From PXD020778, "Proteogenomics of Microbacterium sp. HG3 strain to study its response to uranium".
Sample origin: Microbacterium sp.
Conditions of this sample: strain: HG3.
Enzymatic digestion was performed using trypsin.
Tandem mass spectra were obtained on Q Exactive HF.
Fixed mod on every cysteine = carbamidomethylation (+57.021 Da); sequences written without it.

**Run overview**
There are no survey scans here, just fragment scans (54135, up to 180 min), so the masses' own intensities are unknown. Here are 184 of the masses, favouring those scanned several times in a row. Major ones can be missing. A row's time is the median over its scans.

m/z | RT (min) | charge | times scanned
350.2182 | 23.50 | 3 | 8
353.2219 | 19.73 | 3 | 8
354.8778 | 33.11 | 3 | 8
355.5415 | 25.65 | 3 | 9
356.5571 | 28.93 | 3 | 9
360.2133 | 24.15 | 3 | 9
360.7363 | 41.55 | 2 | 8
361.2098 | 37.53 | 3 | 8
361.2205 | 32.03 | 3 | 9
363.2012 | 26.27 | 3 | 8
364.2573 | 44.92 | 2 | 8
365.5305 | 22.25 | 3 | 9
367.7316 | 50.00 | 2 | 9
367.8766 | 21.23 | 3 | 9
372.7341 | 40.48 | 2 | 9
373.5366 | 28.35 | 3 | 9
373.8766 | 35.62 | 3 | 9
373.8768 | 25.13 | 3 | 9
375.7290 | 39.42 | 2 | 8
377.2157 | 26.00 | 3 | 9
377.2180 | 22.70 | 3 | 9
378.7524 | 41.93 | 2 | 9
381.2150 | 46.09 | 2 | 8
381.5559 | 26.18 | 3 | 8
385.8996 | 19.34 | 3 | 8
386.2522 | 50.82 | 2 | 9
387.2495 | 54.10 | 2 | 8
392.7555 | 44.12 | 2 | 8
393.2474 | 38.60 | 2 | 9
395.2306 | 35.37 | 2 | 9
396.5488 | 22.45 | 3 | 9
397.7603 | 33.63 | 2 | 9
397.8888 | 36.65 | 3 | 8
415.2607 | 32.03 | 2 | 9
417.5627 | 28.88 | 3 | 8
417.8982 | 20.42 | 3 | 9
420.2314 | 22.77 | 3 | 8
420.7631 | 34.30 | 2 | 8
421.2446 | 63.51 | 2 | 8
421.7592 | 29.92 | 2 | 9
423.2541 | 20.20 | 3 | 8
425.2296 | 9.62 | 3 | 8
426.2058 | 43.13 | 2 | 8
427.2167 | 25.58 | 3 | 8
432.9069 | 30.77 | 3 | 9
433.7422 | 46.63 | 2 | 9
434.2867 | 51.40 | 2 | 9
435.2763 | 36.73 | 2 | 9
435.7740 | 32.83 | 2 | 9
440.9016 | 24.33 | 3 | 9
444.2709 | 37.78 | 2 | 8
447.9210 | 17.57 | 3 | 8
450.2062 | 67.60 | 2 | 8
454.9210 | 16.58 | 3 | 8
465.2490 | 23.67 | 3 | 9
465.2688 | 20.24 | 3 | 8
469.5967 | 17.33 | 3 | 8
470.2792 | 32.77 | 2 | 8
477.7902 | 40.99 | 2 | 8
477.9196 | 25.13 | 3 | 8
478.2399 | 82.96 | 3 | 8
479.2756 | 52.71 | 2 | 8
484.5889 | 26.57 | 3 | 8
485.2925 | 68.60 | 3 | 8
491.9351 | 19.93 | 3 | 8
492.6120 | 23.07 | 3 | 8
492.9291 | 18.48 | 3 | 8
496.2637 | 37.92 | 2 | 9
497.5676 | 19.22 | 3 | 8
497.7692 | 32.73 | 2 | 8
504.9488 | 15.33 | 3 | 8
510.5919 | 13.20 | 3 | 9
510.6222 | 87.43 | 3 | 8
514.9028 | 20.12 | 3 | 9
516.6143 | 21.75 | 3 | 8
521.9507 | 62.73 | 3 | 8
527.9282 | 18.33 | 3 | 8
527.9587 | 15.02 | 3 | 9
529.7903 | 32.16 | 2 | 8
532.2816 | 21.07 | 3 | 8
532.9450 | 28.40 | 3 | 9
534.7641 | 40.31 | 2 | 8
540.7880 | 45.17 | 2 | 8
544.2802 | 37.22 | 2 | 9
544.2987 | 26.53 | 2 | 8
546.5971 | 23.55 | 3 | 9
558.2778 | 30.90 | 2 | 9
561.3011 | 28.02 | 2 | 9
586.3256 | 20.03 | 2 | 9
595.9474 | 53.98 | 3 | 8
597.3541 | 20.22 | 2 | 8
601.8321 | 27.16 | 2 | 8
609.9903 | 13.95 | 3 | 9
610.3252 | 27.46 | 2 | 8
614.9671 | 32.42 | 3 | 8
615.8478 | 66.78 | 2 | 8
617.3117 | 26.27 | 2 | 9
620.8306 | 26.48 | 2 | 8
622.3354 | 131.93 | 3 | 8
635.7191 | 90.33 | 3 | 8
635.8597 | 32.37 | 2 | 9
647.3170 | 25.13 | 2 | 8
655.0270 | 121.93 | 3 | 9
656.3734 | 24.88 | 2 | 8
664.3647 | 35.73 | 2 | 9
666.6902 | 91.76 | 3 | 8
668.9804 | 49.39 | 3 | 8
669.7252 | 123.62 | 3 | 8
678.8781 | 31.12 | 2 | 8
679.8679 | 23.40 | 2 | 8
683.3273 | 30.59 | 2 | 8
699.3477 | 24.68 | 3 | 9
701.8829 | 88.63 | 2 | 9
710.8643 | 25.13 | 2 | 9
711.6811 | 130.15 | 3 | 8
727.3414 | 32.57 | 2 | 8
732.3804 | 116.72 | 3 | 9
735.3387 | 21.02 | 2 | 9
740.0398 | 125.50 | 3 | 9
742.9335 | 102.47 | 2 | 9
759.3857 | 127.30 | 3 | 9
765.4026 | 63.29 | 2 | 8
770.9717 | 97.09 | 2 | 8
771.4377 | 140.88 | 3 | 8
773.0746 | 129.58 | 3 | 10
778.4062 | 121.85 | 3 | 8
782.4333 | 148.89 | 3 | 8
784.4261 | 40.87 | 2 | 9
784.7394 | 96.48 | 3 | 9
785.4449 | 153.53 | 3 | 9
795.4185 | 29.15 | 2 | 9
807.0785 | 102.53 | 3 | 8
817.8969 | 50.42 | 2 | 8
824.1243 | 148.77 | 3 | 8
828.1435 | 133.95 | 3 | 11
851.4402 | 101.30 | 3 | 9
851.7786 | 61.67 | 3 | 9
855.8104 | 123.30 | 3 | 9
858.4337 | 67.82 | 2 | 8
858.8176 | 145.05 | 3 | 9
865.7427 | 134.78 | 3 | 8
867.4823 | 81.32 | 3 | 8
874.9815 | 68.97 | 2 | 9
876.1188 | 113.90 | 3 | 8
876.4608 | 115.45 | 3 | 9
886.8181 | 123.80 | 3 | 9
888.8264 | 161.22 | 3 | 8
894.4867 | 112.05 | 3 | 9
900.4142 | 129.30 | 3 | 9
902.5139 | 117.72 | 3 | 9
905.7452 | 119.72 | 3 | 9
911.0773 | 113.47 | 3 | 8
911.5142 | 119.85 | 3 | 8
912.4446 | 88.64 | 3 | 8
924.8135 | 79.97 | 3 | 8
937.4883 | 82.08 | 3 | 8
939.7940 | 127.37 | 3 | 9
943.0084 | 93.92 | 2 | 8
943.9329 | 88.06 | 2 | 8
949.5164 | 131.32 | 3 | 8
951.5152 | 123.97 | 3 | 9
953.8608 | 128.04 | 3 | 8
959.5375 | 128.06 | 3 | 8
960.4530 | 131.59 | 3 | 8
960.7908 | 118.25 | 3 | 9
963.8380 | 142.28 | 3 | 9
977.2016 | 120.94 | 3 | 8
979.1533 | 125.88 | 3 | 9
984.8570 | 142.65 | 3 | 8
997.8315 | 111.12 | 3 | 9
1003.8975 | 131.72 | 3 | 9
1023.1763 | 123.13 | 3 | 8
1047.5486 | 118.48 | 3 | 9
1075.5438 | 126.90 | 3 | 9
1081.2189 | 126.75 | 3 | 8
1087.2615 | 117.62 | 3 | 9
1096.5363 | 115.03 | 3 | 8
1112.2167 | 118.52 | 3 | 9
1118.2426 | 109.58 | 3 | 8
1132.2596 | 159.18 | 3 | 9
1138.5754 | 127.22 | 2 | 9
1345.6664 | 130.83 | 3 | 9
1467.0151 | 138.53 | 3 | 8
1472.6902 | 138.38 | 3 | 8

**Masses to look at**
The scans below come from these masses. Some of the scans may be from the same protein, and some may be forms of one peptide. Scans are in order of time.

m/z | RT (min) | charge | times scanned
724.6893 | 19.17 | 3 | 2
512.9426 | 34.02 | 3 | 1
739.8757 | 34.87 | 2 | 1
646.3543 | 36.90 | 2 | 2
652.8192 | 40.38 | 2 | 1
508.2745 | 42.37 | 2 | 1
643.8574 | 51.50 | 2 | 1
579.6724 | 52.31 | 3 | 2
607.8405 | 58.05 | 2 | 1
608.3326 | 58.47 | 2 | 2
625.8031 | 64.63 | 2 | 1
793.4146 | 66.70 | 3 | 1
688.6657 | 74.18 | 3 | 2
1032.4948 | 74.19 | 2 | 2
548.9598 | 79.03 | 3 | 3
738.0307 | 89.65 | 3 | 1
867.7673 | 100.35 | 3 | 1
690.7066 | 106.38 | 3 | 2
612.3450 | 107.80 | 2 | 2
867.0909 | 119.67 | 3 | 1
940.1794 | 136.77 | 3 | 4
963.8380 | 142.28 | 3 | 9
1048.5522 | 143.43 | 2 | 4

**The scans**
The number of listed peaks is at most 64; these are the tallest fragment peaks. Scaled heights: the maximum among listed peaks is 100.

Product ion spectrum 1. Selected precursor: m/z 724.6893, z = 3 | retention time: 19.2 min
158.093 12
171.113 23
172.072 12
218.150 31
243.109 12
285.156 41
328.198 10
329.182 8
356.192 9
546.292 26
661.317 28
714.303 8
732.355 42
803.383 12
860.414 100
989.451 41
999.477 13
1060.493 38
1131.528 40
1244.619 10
Peak assignments: 218.150 (y2), 546.292 (y5), 661.317 (y6), 732.355 (y7), 803.383 (y8), 860.414 (y9), 989.451 (y10), 1060.493 (y11), 1131.528 (y12), 1244.619 (y13), 171.113 (b2), 285.156 (b3), 356.192 (b4), 329.182 (y3-18), 328.198 (a4), 172.072 (internal-GN), 243.109 (internal-GNA)
Putative peptide: IGNATDNNKLAAEGAADQAEAK
Confidence in the match: near certain, 99%

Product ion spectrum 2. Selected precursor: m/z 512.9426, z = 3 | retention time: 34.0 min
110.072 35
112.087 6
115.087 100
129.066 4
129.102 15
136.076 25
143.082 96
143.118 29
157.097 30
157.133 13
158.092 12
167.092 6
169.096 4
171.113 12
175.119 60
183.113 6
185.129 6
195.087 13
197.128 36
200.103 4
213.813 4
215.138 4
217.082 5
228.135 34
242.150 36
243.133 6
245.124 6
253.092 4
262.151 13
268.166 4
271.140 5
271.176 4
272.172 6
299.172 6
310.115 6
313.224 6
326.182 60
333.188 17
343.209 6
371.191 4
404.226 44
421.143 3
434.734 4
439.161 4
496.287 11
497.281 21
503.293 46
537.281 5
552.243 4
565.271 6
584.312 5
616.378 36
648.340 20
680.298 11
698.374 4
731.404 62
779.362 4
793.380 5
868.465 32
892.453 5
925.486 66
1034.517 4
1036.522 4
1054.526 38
Peak assignments: 175.119 (y1), 262.151 (y2), 333.188 (y3), 404.226 (y4), 503.293 (y5), 616.378 (y6), 731.404 (y7), 868.465 (y8), 434.734 (y8^2+), 925.486 (y9), 1054.526 (y10), 584.312 (y11^2+), 648.340 (y13^2+), 143.082 (b2), 242.150 (b3), 299.172 (b4), 1034.517 (b11), 158.092 (y1-17), 245.124 (y2-17), 1036.522 (y10-18), 115.087 (a2), 271.176 (a4), 129.066 (internal-GA), 129.102 (internal-VG-28), 143.118 (internal-AV-28), 157.097 (internal-VG), 157.133 (internal-AL-28), 167.092 (internal-GH-28), 171.113 (internal-AV), 185.129 (internal-AL), 195.087 (internal-GH), 215.138 (internal-LE-28), 228.135 (internal-AVG), 243.133 (internal-LE), 253.092 (internal-HD), 310.115 (internal-GHD), 371.191 (internal-GALE), 110.072 (Imm-H), 112.087 (Imm-R-17)
Putative peptide: AAVGALEGHDIVAASR
Confidence in the match: near certain, 99%

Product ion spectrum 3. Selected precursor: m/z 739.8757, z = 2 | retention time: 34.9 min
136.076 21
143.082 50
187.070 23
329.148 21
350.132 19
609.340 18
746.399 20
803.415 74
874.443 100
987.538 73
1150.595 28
Peak assignments: 609.340 (y5), 746.399 (y6), 803.415 (y7), 874.443 (y8), 987.538 (y9), 1150.595 (y10), 143.082 (b2), 329.148 (b4), 187.070 (internal-GE), 350.132 (internal-GEY), 136.076 (Imm-Y)
Putative peptide: AAGEYLAGHTSFVR
Confidence in the match: near certain, 99%

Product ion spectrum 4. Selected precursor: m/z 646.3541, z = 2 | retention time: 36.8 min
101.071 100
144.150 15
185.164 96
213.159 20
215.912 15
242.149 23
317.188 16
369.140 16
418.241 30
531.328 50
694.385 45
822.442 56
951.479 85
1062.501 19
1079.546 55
Peak assignments: 317.188 (y3), 418.241 (y4), 531.328 (y5), 694.385 (y6), 822.442 (y7), 951.479 (y8), 1079.546 (y9), 213.159 (b2), 1062.501 (y9-17), 185.164 (a2), 242.149 (internal-LQ), 101.071 (Imm-Q)
Putative peptide: VLQEQYITAAR
Confidence in the match: near certain, 99%

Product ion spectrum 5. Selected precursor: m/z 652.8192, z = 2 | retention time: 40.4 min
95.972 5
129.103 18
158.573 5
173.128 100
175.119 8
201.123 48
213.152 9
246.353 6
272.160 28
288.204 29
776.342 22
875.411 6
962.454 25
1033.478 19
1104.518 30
Peak assignments: 175.119 (y1), 288.204 (y2), 776.342 (y6), 875.411 (y7), 962.454 (y8), 1033.478 (y9), 1104.518 (y10), 201.123 (b2), 272.160 (b3), 173.128 (a2)
Putative peptide: SIAASVEDEDLR
Confidence in the match: near certain, 99%

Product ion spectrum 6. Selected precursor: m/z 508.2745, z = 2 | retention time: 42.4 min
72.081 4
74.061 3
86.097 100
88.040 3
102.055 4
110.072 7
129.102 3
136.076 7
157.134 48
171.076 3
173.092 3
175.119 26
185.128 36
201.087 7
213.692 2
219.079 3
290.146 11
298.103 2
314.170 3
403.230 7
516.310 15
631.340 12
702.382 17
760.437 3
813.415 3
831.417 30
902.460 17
Peak assignments: 175.119 (y1), 290.146 (y2), 403.230 (y3), 516.310 (y4), 631.340 (y5), 702.382 (y6), 831.417 (y7), 902.460 (y8), 185.128 (b2), 314.170 (b3), 813.415 (y7-18), 157.134 (a2), 173.092 (internal-AE-28), 201.087 (internal-AE), 86.097 (Imm-L/I), 88.040 (Imm-D), 102.055 (Imm-E)
Putative peptide: LAEADLIDR
Confidence in the match: near certain, 99%

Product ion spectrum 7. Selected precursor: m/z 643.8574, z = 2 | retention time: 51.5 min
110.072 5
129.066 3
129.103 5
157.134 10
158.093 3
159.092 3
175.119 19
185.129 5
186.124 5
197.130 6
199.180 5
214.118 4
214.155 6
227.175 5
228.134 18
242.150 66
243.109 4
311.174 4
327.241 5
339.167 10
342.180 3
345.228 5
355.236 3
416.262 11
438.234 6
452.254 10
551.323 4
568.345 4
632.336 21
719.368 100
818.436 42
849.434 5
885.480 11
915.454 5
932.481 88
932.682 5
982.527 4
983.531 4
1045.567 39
Peak assignments: 175.119 (y1), 345.228 (y3), 416.262 (y4), 632.336 (y6), 719.368 (y7), 818.436 (y8), 932.481 (y9), 1045.567 (y10), 129.066 (b2), 242.150 (b3), 355.236 (b4), 568.345 (b6), 158.093 (y1-17), 915.454 (y9-17), 452.254 (b5-17), 551.323 (b6-17), 214.155 (a3), 327.241 (a4), 157.134 (internal-AI-28), 185.129 (internal-AI), 186.124 (internal-NV-28), 199.180 (internal-IL-28), 214.118 (internal-NV), 227.175 (internal-IL), 228.134 (internal-LN)
Putative peptide: GAILNVSSEAGLR
Confidence in the match: near certain, 99%

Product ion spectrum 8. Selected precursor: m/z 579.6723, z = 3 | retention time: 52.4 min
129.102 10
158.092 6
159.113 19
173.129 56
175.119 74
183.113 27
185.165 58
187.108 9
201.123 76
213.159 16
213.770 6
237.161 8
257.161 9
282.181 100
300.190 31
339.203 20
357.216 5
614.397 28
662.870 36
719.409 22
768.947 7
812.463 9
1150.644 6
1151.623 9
Peak assignments: 175.119 (y1), 614.397 (y5), 662.870 (y12^2+), 719.409 (y13^2+), 768.947 (y14^2+), 812.463 (y15^2+), 201.123 (b2), 300.190 (b3), 158.092 (y1-17), 257.161 (y2-17), 1151.623 (y10-17), 183.113 (b2-18), 282.181 (b3-18), 173.129 (a2), 159.113 (internal-SV-28), 185.165 (internal-VI-28), 187.108 (internal-SV), 213.159 (internal-VI), 357.216 (internal-SVIG)
Putative peptide: ISVIGVGPERDQVIVR
Confidence in the match: very likely, 90%

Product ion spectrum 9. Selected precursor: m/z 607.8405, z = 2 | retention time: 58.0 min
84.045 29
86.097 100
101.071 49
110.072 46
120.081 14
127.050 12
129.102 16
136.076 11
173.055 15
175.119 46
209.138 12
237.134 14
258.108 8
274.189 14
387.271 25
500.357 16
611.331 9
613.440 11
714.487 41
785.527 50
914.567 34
Peak assignments: 175.119 (y1), 274.189 (y2), 387.271 (y3), 500.357 (y4), 613.440 (y5), 714.487 (y6), 785.527 (y7), 914.567 (y8), 173.055 (b2), 258.108 (internal-QE), 84.045 (Imm-E-18), 86.097 (Imm-L/I), 101.071 (Imm-Q)
Putative peptide: GDQEATLILVR
Confidence in the match: near certain, 99%

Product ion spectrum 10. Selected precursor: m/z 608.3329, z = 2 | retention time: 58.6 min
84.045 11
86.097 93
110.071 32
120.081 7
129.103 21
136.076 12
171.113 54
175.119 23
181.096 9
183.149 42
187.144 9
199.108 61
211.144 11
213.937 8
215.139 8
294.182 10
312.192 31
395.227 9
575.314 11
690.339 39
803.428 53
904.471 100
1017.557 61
Peak assignments: 175.119 (y1), 575.314 (y5), 690.339 (y6), 803.428 (y7), 904.471 (y8), 1017.557 (y9), 199.108 (b2), 312.192 (b3), 181.096 (b2-18), 294.182 (b3-18), 395.227 (b4-18), 171.113 (a2), 183.149 (internal-PL-28), 187.144 (internal-LT-28), 211.144 (internal-PL), 215.139 (internal-LT), 84.045 (Imm-E-18), 86.097 (Imm-L/I)
Putative peptide: TPLTIDELASR
Confidence in the match: very likely, 85%

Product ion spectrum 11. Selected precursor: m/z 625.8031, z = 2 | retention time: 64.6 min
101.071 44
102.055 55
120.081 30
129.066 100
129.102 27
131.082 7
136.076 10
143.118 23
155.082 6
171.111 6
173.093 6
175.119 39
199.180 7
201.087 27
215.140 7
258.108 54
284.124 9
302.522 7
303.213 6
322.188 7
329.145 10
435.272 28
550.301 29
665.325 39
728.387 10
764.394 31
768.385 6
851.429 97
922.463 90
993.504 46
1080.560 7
Peak assignments: 175.119 (y1), 322.188 (y2), 435.272 (y3), 550.301 (y4), 665.325 (y5), 764.394 (y6), 851.429 (y7), 922.463 (y8), 993.504 (y9), 129.066 (b2), 258.108 (b3), 329.145 (b4), 101.071 (a2), 173.093 (internal-AE-28), 201.087 (internal-AE), 102.055 (Imm-E), 120.081 (Imm-F)
Putative peptide: GAEAASVDDLFR
Confidence in the match: near certain, 99%

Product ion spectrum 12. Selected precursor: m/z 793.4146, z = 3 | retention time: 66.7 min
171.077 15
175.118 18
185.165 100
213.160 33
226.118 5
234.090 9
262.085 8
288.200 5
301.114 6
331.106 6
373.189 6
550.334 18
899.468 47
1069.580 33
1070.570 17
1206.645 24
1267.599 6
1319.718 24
Peak assignments: 175.118 (y1), 288.200 (y2), 550.334 (y4), 899.468 (y7), 1069.580 (y9), 1206.645 (y10), 1319.718 (y11), 213.160 (b2), 373.189 (b3), 185.165 (a2), 234.090 (internal-CT-28), 262.085 (internal-CT), 301.114 (internal-NDA)
Putative peptide: VICTSVNDAVLHGLPHDYVLR
Confidence in the match: very likely, 90%

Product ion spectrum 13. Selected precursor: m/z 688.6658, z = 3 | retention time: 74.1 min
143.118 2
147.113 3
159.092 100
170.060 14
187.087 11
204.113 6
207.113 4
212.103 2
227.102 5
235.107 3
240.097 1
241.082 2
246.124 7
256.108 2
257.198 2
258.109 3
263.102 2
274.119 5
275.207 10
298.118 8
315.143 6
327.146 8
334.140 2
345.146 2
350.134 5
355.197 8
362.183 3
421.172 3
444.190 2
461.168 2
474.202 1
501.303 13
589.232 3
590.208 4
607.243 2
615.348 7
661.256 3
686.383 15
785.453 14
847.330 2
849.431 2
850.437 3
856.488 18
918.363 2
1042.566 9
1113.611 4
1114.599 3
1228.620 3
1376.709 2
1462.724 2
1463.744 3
Peak assignments: 147.113 (y1), 275.207 (y2), 501.303 (y4), 615.348 (y5), 686.383 (y6), 785.453 (y7), 856.488 (y8), 1042.566 (y9), 1113.611 (y10), 1228.620 (y11), 1462.724 (y13), 257.198 (y2-18), 327.146 (b3-18), 207.113 (internal-SF-28), 212.103 (internal-NP), 227.102 (internal-PE), 235.107 (internal-SF), 240.097 (internal-QE-18), 246.124 (internal-SW-28), 256.108 (internal-SW-18), 258.109 (internal-QE), 263.102 (internal-FD), 274.119 (internal-SW), 315.143 (internal-WQ), 334.140 (internal-FDA), 350.134 (internal-SFD), 355.197 (internal-PEK), 421.172 (internal-SFDA), 444.190 (internal-WQE), 159.092 (Imm-W)
Putative peptide: ASWQESFDAWAVANPEKK
Confidence in the match: near certain, 99%

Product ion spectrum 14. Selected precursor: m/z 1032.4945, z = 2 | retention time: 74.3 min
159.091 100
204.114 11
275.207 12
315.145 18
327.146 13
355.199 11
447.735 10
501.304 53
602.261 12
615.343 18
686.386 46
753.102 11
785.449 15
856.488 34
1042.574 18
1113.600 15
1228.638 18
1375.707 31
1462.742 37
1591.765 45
Same neutral mass as scan 13, at another charge and at about the same time. The peaks in common include that scan's y5, y6, y7, y8, y9, y10, y11 and y13.
Peak assignments: 275.207 (y2), 501.304 (y4), 615.343 (y5), 686.386 (y6), 785.449 (y7), 856.488 (y8), 1042.574 (y9), 1113.600 (y10), 1228.638 (y11), 1375.707 (y12), 1462.742 (y13), 1591.765 (y14), 602.261 (b5), 327.146 (b3-18), 315.145 (internal-WQ), 355.199 (internal-PEK), 159.091 (Imm-W)
Putative peptide: ASWQESFDAWAVANPEKK
Confidence in the match: near certain, 99%

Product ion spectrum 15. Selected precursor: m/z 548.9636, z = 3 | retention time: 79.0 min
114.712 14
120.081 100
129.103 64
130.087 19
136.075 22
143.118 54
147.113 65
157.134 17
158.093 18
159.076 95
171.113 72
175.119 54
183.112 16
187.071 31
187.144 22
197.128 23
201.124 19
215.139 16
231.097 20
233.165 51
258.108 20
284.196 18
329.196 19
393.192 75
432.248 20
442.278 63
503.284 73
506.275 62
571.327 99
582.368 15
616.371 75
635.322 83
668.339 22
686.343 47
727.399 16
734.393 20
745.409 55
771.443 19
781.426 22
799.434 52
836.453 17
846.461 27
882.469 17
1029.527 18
Peak assignments: 147.113 (y1), 432.248 (y4), 503.284 (y5), 616.371 (y6), 745.409 (y7), 846.461 (y8), 187.071 (b2), 686.343 (b6), 799.434 (b7), 1029.527 (b9), 129.103 (y1-18), 130.087 (y1-17), 727.399 (y7-18), 668.339 (b6-18), 781.426 (b7-18), 882.469 (b8-18), 159.076 (a2), 771.443 (a7), 258.108 (internal-ADA)
Putative peptide: DAERLTLTELADAVK
Confidence in the match: near certain, 99%
Probably co-isolated: VALLNAAEEVELAM[+15.9949]R (3+), giving 171.113 (b2), 175.119 (y1), 284.196 (b3), 393.192 (y3), 506.275 (y4), 582.368 (b6), 635.322 (y5), 734.393 (y6)

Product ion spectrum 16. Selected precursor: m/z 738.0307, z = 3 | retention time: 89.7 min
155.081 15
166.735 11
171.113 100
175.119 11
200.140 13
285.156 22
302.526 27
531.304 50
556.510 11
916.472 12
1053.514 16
Peak assignments: 175.119 (y1), 531.304 (y4), 916.472 (y8), 1053.514 (y9), 171.113 (b2)
Putative peptide: GLEAEGFAVDVAHNGVDGLWR
Confidence in the match: very likely, 90%

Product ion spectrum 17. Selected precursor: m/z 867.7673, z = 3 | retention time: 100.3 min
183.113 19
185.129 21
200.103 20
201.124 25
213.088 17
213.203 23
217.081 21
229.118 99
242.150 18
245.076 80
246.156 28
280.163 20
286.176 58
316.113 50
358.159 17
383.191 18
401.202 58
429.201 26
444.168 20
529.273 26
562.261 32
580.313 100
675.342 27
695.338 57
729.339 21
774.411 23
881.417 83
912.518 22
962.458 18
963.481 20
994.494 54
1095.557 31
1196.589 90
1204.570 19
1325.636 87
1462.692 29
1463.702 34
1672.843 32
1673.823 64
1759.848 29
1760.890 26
Peak assignments: 580.313 (y4), 695.338 (y5), 881.417 (y6), 994.494 (y7), 1095.557 (y8), 1196.589 (y9), 1325.636 (y10), 1462.692 (y11), 1672.843 (y13), 1759.848 (y14), 286.176 (b3), 401.202 (b4), 729.339 (b7), 383.191 (b4-18), 183.113 (internal-LS-18), 185.129 (internal-AL), 200.103 (internal-AQ), 201.124 (internal-LS), 217.081 (internal-DE-28), 229.118 (internal-LD), 242.150 (internal-QL), 245.076 (internal-DE), 316.113 (internal-DEA), 358.159 (internal-LDE), 429.201 (internal-ALDE), 1463.702 (y11 isotope)
Putative peptide: TALDEAQLSPLHETTLWDYLER
Confidence in the match: near certain, 99%

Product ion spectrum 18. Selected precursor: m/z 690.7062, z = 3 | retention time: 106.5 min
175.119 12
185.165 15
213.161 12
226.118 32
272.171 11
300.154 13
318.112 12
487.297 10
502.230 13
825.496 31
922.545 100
Peak assignments: 175.119 (y1), 487.297 (y5), 825.496 (y8), 922.545 (y9), 300.154 (b3), 502.230 (b5), 226.118 (internal-PQ), 318.112 (internal-ADM)
Putative peptide: IADMAIAYDALPPQIAALGR
Confidence in the match: very likely, 90%

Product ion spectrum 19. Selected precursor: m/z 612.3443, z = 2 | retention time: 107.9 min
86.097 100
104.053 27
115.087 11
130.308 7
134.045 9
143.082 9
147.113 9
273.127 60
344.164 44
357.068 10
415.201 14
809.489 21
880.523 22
Peak assignments: 809.489 (y7), 880.523 (y8), 415.201 (b5), 115.087 (internal-AA-28), 143.082 (internal-AA), 86.097 (Imm-L/I)
Putative peptide: QSGAAPPDVLLR
Confidence in the match: toss-up, 60%

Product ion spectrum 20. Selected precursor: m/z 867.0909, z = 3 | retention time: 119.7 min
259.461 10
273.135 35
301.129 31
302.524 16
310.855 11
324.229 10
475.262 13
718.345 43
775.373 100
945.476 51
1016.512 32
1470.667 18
Peak assignments: 475.262 (y5), 718.345 (y8), 775.373 (y9), 945.476 (y11), 1016.512 (y12), 301.129 (b2), 1470.667 (b13), 273.135 (a2)
Putative peptide: NWTAADLDHFADLLAGLGGGEASAAR
Confidence in the match: very likely, 90%

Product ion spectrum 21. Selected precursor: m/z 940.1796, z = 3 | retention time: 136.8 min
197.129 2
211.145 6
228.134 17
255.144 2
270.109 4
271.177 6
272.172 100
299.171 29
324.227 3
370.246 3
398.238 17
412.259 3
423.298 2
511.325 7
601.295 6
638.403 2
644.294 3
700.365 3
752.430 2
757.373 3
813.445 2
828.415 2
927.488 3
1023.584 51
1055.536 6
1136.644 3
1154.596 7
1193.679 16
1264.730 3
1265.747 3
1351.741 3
Peak assignments: 272.172 (y2), 601.295 (y5), 700.365 (y6), 813.445 (y7), 1023.584 (y9), 1193.679 (y11), 1264.730 (y12), 1351.741 (y13), 228.134 (b3), 299.171 (b4), 398.238 (b5), 511.325 (b6), 927.488 (b10), 1055.536 (b12), 1154.596 (b13), 255.144 (y2-17), 271.177 (a4), 370.246 (a5), 211.145 (internal-LP), 324.227 (internal-LPI), 423.298 (internal-PILV)
Putative peptide: GAVAVITDEAGAVIAESAGLPILVVDDPR
Confidence in the match: near certain, 99%

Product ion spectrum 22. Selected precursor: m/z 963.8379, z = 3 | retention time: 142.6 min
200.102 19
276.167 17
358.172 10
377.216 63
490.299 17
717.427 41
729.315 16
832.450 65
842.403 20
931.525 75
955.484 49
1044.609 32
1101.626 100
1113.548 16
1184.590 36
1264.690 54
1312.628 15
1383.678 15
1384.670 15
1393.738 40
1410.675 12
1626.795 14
Peak assignments: 276.167 (y2), 377.216 (y3), 490.299 (y4), 717.427 (y6), 832.450 (y7), 931.525 (y8), 1044.609 (y9), 1101.626 (y10), 1264.690 (y11), 1393.738 (y12), 729.315 (b6), 842.403 (b7), 955.484 (b8), 1113.548 (b10), 1184.590 (b11), 1312.628 (b12), 1383.678 (b13), 200.102 (internal-AQ), 358.172 (internal-SAAQ), 1384.670 (b13 isotope)
Putative peptide: DIDRDNILSAAQALEYGIVDQVLTTR
Confidence in the match: near certain, 99%

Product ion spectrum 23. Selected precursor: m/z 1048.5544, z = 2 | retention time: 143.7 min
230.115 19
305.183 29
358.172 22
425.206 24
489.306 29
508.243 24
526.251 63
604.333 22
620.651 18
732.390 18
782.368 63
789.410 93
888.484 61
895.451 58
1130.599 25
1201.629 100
Peak assignments: 305.183 (y3), 489.306 (y5), 604.333 (y6), 732.390 (y8), 789.410 (y9), 888.484 (y10), 1130.599 (y12), 1201.629 (y13), 425.206 (b4), 526.251 (b5), 782.368 (b7), 895.451 (b8), 508.243 (b5-18), 230.115 (internal-TQ), 358.172 (internal-TQQ)
Putative peptide: [-17.0265]-QAEITQQIAEIVGGADALASK
Confidence in the match: very likely, 90%

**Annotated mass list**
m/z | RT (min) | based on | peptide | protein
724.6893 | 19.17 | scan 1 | IGNATDNNKLAAEGAADQAEAK | -
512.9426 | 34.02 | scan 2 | AAVGALEGHDIVAASR | -
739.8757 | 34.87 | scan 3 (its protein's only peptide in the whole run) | AAGEYLAGHTSFVR | betB (rests on one peptide)
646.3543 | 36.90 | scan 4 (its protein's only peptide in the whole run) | VLQEQYITAAR | ABC transporter permease (A0ACD4B5T7) (rests on one peptide)
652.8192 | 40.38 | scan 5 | SIAASVEDEDLR | -
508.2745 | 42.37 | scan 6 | LAEADLIDR | -
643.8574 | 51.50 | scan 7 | GAILNVSSEAGLR | -
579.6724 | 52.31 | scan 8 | ISVIGVGPERDQVIVR | -
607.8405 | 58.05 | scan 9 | GDQEATLILVR | -
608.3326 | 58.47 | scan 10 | TPLTIDELASR | -
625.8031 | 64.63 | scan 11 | GAEAASVDDLFR | -
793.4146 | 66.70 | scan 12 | VICTSVNDAVLHGLPHDYVLR | -
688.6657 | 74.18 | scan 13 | ASWQESFDAWAVANPEKK | -
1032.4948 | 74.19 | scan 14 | ASWQESFDAWAVANPEKK | -
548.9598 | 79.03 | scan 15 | DAERLTLTELADAVK | -
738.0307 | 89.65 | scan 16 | GLEAEGFAVDVAHNGVDGLWR | Response regulator transcription factor (A0ACD4B5T8)
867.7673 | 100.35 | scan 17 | TALDEAQLSPLHETTLWDYLER | -
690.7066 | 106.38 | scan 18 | IADMAIAYDALPPQIAALGR | -
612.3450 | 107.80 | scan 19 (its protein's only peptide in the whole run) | QSGAAPPDVLLR (uncertain) | Thioredoxin (A0A4Y4B6R0), if the peptide is right (rests on one peptide)
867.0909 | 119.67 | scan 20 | NWTAADLDHFADLLAGLGGGEASAAR | -
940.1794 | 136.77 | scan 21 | GAVAVITDEAGAVIAESAGLPILVVDDPR | -
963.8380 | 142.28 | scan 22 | DIDRDNILSAAQALEYGIVDQVLTTR | -
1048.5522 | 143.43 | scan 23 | [-17.0265]-QAEITQQIAEIVGGADALASK | -